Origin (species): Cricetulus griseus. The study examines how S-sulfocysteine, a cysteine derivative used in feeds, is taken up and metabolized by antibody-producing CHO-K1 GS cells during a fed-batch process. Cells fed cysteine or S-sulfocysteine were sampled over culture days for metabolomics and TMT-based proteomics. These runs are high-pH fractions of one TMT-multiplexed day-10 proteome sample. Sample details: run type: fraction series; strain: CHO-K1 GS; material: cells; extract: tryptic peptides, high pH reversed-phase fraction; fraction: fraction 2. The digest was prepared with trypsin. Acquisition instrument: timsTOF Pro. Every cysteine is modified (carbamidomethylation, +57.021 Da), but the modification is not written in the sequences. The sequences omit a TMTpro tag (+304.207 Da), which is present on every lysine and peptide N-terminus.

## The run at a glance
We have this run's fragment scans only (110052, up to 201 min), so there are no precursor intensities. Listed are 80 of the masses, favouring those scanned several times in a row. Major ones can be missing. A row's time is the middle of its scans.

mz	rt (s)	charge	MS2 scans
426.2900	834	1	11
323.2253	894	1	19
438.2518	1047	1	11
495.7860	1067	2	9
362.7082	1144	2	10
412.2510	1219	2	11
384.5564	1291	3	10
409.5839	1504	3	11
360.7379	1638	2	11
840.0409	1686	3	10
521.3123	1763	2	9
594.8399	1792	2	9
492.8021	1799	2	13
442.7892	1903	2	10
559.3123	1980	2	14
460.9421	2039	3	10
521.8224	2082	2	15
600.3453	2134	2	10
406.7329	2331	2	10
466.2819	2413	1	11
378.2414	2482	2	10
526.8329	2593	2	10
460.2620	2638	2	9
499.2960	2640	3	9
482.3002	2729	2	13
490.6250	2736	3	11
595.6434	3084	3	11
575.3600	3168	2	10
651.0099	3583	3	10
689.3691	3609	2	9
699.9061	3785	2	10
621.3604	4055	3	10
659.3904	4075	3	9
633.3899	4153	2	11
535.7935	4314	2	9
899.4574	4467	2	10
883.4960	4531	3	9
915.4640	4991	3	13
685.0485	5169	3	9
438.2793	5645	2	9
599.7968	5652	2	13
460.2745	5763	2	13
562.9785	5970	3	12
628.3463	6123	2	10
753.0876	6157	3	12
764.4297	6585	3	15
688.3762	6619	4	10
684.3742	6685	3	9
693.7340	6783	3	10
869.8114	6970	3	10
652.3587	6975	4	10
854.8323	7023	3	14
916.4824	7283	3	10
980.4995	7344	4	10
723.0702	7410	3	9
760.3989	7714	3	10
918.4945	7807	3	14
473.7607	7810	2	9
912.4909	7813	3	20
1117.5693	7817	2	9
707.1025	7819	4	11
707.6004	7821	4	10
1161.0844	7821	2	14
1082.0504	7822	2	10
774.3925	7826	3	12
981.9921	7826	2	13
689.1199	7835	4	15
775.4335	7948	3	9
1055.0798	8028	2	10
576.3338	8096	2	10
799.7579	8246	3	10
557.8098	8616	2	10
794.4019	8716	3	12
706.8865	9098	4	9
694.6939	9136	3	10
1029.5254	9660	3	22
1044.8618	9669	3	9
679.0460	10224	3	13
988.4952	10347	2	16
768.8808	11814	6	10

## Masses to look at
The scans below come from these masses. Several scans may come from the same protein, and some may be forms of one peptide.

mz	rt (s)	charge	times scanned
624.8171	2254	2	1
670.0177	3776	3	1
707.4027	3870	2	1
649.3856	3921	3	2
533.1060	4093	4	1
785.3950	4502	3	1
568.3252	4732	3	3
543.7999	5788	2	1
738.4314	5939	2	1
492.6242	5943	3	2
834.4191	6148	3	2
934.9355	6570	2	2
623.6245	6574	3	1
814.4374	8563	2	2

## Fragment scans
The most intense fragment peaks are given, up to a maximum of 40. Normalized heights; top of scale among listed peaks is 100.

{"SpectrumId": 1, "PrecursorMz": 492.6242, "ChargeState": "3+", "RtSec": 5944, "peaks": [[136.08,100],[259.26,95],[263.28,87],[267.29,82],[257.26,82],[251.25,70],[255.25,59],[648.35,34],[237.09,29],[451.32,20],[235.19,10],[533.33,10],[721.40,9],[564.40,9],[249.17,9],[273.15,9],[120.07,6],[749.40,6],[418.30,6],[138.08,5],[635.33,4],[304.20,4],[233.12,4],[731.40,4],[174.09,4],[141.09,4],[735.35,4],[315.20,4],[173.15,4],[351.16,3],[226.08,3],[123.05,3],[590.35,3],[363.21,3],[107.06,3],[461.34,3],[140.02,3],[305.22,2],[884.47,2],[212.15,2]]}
Marked peaks: 136.08: imm(Y), 418.30: b1, 451.32: y1, 533.33: b2, 564.40: y2, 648.35: b3, 721.40: a4, 749.40: b4
Rank 1: LDDTYIK
Posterior probability: 99%
From: DnaJ homolog subfamily C member 7 (Dnajc7, A0A8C2MY28)

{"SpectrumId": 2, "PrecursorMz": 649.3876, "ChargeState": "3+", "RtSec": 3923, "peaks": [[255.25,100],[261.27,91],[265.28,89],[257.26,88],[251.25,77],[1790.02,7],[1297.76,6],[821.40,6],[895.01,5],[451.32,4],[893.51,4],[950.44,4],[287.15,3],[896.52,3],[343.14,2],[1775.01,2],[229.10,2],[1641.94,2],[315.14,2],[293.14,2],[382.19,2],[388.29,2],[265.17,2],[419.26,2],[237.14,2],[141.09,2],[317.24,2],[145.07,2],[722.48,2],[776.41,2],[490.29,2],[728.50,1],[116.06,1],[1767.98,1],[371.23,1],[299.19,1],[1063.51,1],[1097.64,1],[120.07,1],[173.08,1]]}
Marked peaks: 419.26: b1, 451.32: y1, 490.29: b2, 821.40: b5, 950.44: b6, 1063.51: b7
Rank 1: NASEDEIKK
Posterior probability: 90%
From: DnaJ homolog subfamily C member 7 (Dnajc7, A0A8C2MY28)

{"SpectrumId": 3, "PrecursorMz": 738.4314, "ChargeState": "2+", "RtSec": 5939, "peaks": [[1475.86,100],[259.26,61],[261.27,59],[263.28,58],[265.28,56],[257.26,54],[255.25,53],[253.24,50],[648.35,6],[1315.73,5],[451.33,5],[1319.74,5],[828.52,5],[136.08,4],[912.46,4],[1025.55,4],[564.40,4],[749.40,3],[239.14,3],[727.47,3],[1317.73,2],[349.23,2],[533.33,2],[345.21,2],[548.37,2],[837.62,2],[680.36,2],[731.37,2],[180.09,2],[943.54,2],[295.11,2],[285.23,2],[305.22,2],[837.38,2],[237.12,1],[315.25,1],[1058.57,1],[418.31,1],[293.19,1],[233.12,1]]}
The same neutral mass as scan 1, in a different charge state and at about the same time. Shared peaks include that scan's b2, b3, b4, y1 and y2.
Marked peaks: 136.08: imm(Y), 451.33: y1, 533.33: b2, 564.40: y2, 648.35: b3, 727.47: y3, 749.40: b4, 828.52: y4, 912.46: b5, 943.54: y5, 1025.55: b6, 1058.57: y6, 1475.86: parent
Rank 1: LDDTYIK
Posterior probability: 90%
From: DnaJ homolog subfamily C member 7 (Dnajc7, A0A8C2MY28)

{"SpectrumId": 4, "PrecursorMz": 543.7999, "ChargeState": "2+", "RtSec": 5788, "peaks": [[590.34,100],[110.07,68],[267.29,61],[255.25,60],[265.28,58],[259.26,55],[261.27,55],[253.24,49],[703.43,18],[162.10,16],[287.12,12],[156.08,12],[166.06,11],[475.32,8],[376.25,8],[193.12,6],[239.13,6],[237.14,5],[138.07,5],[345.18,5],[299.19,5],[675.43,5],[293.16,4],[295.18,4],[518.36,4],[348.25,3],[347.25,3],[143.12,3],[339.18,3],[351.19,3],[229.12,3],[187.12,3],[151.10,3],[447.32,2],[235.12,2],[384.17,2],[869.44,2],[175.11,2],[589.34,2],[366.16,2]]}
Marked peaks: 110.07: imm(H), 287.12: y2, 348.25: a1, 366.16: y3-H2O, 376.25: b1, 384.17: y3, 447.32: a2, 475.32: b2, 590.34: b3, 675.43: a4, 703.43: b4
Rank 1: AVDIPHM
Posterior probability: 90%
From: Ribosomal protein (Rpl10a, A0A8C2MZX3)

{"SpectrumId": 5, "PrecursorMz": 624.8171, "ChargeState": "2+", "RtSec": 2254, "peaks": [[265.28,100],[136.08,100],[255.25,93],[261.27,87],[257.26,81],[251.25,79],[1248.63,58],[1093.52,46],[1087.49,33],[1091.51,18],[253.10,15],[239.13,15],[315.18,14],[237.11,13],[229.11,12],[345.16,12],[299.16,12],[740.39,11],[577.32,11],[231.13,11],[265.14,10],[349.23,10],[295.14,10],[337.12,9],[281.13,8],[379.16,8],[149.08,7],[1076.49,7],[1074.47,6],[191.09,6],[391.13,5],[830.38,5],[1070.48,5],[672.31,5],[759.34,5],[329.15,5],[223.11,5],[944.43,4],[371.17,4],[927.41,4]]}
Marked peaks: 136.08: imm(Y), 371.17: y6-H2O++, 577.32: b3, 672.31: y5, 740.39: b4, 759.34: y6, 830.38: y7, 1248.63: parent
Rank 1: NASYYGNR
Posterior probability: 99%
From: DnaJ homolog subfamily C member 7 (Dnajc7, A0A8C2MY28)

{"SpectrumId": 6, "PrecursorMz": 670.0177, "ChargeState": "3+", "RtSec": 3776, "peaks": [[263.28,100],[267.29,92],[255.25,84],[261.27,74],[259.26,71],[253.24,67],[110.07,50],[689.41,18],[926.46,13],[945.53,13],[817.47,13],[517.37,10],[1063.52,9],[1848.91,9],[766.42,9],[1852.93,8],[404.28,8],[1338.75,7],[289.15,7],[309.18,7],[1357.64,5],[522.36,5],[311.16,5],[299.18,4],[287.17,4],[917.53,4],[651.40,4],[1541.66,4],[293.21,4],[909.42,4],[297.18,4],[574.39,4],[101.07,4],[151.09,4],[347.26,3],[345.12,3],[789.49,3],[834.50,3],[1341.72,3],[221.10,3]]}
Marked peaks: 101.07: imm(Q), 110.07: imm(H), 404.28: b1, 517.37: b2, 522.36: y2, 574.39: b3, 651.40: y3, 689.41: b4, 766.42: y4, 817.47: b5, 909.42: y5-NH3, 917.53: a6, 926.46: y5, 945.53: b6, 1063.52: y6, 1357.64: b9
Rank 1: VLGDQQHCDEAK
Posterior probability: 99%
From: Ribosomal protein (Rpl10a, A0A8C2MZX3)

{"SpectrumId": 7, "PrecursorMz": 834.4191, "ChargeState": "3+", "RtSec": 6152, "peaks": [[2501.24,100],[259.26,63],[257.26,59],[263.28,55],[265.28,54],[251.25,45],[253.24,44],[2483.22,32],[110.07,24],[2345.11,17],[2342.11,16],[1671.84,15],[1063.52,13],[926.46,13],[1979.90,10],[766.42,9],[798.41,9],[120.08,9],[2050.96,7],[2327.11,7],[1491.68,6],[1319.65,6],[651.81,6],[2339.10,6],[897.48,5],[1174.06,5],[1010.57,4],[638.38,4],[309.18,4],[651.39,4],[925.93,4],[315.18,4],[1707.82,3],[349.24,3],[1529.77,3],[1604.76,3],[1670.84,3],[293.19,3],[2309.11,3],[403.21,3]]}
Relative to scan 6, the neutral mass is about 493.20 Da heavier. Shared peaks include scan 6's y3, y4, y5 and y6. Moved by the same mass: that scan's b1 to 897.48 (b5 here), b2 to 1010.57 (b6 here).
Marked peaks: 110.07: imm(H), 120.08: imm(F), 638.38: b3, 651.39: y3, 651.81: y8-NH3++, 766.42: y4, 798.41: b4, 897.48: b5, 925.93: b13++, 926.46: y5, 1010.57: b6, 1063.52: y6, 1319.65: y8, 1491.68: y10, 1604.76: y11, 1979.90: b14, 2050.96: b15, 2501.24: parent
Rank 1: FSVCVLGDQQHCDEAK
Posterior probability: 99%
From: Ribosomal protein (Rpl10a, A0A8C2MZX3)

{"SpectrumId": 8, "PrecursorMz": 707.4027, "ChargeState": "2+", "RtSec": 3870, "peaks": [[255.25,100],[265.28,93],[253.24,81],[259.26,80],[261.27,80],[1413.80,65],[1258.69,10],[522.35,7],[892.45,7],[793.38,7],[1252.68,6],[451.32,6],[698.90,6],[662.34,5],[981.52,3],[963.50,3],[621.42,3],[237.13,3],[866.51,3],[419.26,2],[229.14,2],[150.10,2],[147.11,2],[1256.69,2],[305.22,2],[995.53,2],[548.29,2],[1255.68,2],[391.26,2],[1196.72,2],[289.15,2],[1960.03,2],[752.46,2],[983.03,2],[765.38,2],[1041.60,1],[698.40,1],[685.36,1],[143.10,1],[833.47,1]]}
Marked peaks: 391.26: a1, 419.26: b1, 451.32: y1, 522.35: y2, 548.29: b2, 621.42: y3, 662.34: b3, 698.40: parent-H2O++, 698.90: parent-NH3++, 752.46: y4, 765.38: a4, 793.38: b4, 866.51: y5, 892.45: b5, 963.50: b6, 995.53: y6, 1413.80: parent
Rank 1: NENMVAK
Posterior probability: 90%
From: Ribosomal protein (Rpl10a, A0A8C2MZX3)

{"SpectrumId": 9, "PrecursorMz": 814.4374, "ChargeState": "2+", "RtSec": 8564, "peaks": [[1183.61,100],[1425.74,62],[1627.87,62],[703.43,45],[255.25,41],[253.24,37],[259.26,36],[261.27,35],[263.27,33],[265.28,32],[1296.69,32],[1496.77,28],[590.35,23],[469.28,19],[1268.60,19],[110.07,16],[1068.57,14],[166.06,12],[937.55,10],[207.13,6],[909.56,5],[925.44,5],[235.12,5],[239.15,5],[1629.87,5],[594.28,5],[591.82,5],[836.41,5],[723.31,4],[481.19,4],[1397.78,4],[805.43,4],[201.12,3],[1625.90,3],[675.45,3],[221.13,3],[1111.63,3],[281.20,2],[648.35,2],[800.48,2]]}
Compared with scan 4, this peptide measures about 541.28 Da heavier. The peaks in common include scan 4's b3 and b4. Shifted by that mass: scan 4's y3 to 925.44 (y8 here).
Marked peaks: 110.07: imm(H), 235.12: int PH, 469.28: b6++, 481.19: int PHMD, 590.35: b3, 703.43: b4, 723.31: int PHMDIE, 800.48: b5, 805.43: parent-H2O++, 925.44: y8, 937.55: b6, 1068.57: b7, 1183.61: b8, 1296.69: b9, 1425.74: b10, 1496.77: b11, 1627.87: parent
Rank 1: AVDIPHMDIEAL
Posterior probability: 99%
From: Ribosomal protein (Rpl10a, A0A8C2MZX3)

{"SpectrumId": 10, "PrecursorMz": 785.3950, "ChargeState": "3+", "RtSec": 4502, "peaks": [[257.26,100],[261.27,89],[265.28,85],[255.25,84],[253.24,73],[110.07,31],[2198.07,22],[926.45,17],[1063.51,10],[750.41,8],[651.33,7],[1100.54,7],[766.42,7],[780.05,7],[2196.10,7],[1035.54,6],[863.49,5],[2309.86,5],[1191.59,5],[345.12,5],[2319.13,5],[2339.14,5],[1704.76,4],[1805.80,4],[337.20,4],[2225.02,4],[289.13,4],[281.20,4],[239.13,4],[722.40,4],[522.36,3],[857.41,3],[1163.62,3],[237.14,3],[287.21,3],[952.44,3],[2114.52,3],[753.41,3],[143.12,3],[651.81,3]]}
Against scan 7, this peptide measures about 147.07 Da lighter. Recurring here: scan 7's y4, y5 and y6. Moved by the same mass: that scan's b5 to 750.41 (b4 here), b6 to 863.49 (b5 here).
Marked peaks: 110.07: imm(H), 522.36: y2, 651.81: y8-NH3++, 750.41: b4, 766.42: y4, 863.49: b5, 926.45: y5, 952.44: b14++, 1035.54: b7, 1063.51: y6, 1163.62: b8, 1191.59: y7
Rank 1: SVCVLGDQQHCDEAK
Posterior probability: 98%
From: Ribosomal protein (Rpl10a, A0A8C2MZX3)

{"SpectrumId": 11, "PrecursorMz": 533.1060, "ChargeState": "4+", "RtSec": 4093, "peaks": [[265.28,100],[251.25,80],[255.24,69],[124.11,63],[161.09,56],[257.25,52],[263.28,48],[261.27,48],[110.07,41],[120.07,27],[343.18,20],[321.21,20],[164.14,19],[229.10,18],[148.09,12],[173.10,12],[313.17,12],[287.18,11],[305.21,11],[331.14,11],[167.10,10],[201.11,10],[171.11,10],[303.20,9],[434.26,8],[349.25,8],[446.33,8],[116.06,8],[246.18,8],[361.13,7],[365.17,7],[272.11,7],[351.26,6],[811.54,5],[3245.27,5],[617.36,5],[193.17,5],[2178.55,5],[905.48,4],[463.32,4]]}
Marked peaks: 303.20: y3++, 305.21: intact tag, 434.26: b1, 811.54: b6++
Rank 1: EKILKPGK
Posterior probability: 90%
From: Solute carrier family 17 (sodium-dependent inorganic phosphate cotransporter), member 8 (Slc17a8, A0A8C2MTN4)

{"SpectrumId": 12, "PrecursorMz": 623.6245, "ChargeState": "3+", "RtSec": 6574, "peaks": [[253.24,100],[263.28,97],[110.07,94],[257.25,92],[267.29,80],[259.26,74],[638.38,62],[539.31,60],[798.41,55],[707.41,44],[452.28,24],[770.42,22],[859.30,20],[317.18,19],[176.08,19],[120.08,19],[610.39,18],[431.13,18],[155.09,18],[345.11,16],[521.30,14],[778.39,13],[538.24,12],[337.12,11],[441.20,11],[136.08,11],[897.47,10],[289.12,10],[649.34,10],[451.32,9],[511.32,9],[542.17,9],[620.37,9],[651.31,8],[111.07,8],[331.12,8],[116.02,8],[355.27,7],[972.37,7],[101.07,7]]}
Compared with scan 7, this peptide measures about 632.38 Da lighter. The peaks in common include that scan's b3 and b4. Moved by the same mass: that scan's y6 to 431.13 (y3 here), y10 to 859.30 (y7 here), y11 to 972.37 (y8 here).
Marked peaks: 110.07: imm(H), 120.08: imm(F), 431.13: y3, 452.28: b1, 511.32: a2, 521.30: b2-H2O, 539.31: b2, 542.17: y4-NH3, 610.39: a3, 620.37: b3-H2O, 638.38: b3, 770.42: a4, 798.41: b4, 859.30: y7, 972.37: y8
Rank 1: FSVCVLGDQQHCD
Posterior probability: 99%
From: Ribosomal protein (Rpl10a, A0A8C2MZX3)

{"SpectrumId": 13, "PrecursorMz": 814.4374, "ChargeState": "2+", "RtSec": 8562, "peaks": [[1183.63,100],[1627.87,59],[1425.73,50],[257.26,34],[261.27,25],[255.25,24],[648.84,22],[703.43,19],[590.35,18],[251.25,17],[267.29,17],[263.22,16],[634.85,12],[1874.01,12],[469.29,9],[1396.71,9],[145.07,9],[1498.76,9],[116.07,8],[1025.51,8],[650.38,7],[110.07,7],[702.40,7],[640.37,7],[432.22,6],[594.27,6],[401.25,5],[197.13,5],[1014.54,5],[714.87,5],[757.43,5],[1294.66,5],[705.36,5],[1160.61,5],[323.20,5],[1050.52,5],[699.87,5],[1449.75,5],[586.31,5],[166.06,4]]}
Marked peaks: 110.07: imm(H), 590.35: b3, 594.27: int PHMDI, 648.84: b9++, 703.43: b4, 1183.63: b8, 1425.73: b10, 1627.87: parent
Rank 1: AVDIPHMDIEAL
Posterior probability: 30%
From: Ribosomal protein (Rpl10a, A0A8C2MZX3), if the peptide is right

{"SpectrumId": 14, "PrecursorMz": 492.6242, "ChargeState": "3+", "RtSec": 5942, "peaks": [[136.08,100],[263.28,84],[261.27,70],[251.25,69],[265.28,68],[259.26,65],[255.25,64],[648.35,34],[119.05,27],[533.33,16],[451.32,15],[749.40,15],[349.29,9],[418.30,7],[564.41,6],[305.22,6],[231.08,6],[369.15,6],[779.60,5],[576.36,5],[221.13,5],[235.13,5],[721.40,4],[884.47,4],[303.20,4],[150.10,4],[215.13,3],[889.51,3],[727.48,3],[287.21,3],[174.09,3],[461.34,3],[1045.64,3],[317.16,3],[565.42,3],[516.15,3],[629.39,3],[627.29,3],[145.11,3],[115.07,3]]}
Same precursor as scan 1 and at about the same time. The peaks in common include scan 1's b1, b2, b3, b4, y1 and y2.
Marked peaks: 136.08: imm(Y), 418.30: b1, 451.32: y1, 533.33: b2, 564.41: y2, 648.35: b3, 727.48: y3, 749.40: b4
Rank 1: LDDTYIK
Posterior probability: 99%
From: DnaJ homolog subfamily C member 7 (Dnajc7, A0A8C2MY28)

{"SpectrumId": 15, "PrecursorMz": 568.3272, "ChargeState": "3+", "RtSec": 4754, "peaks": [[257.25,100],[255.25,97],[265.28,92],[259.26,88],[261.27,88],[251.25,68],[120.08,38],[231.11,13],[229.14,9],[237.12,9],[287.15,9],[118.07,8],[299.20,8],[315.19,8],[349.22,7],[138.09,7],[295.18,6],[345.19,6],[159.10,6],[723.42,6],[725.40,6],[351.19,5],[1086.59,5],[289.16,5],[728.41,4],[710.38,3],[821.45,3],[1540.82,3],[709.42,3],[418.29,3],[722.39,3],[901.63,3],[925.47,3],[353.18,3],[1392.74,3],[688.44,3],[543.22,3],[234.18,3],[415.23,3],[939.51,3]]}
Marked peaks: 120.08: imm(F), 418.29: b1
Rank 1: IAESDFEKR
Posterior probability: 40%
Close rivals: SRFAPRGAPHFR, 20%
From: DnaJ homolog subfamily C member 7 (Dnajc7, A0A8C2MY28), if the peptide is right

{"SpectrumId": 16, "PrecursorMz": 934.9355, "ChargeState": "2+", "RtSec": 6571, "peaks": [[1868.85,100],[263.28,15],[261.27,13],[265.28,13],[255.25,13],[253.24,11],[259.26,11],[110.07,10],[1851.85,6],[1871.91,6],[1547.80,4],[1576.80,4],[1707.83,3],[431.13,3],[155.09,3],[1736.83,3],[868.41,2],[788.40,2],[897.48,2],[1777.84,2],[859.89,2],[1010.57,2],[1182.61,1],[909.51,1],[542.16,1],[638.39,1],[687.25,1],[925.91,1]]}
Relative to scan 7, this peptide measures about 632.38 Da lighter. Shared peaks include scan 7's b3, b5 and b6. Moved by the same mass: scan 7's y6 to 431.13 (y3 here).
Marked peaks: 110.07: imm(H), 431.13: y3, 542.16: y4-NH3, 638.39: b3, 687.25: y5, 788.40: b11++, 859.89: b12-NH3++, 868.41: b12++, 897.48: b5, 1010.57: b6, 1182.61: b8, 1868.85: parent
Rank 1: FSVCVLGDQQHCD
Posterior probability: 90%
From: Ribosomal protein (Rpl10a, A0A8C2MZX3)

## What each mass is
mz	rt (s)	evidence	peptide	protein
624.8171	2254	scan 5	NASYYGNR	Dnajc7
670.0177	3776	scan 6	VLGDQQHCDEAK	Rpl10a
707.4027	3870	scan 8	NENMVAK	Rpl10a
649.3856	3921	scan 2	NASEDEIKK	Dnajc7
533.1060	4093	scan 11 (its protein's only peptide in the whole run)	EKILKPGK	Slc17a8 (rests on one peptide)
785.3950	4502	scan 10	SVCVLGDQQHCDEAK	Rpl10a
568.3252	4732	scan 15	IAESDFEKR (only a guess)	Dnajc7, if the peptide is right
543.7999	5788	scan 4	AVDIPHM	Rpl10a
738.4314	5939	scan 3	LDDTYIK	Dnajc7
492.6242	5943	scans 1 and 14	LDDTYIK	Dnajc7
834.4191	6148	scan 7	FSVCVLGDQQHCDEAK	Rpl10a
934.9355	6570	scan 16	FSVCVLGDQQHCD	Rpl10a
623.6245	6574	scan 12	FSVCVLGDQQHCD	Rpl10a
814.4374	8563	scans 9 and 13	AVDIPHMDIEAL	Rpl10a

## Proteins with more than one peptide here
- Scans 1, 2, 3, 5 and 14: 3 peptides of DnaJ homolog subfamily C member 7 (Dnajc7, A0A8C2MY28). These scans cover residues 61-68, 323-329 and 391-399 of its 494 residues. Scan 15 may belong here too.
- Scans 4, 6, 7, 8, 9, 10, 12 and 16: 7 peptides of Ribosomal protein (Rpl10a, A0A8C2MZX3). These scans cover residues 64-91 and 142-148 of its 218 residues. Scan 13 may belong here too.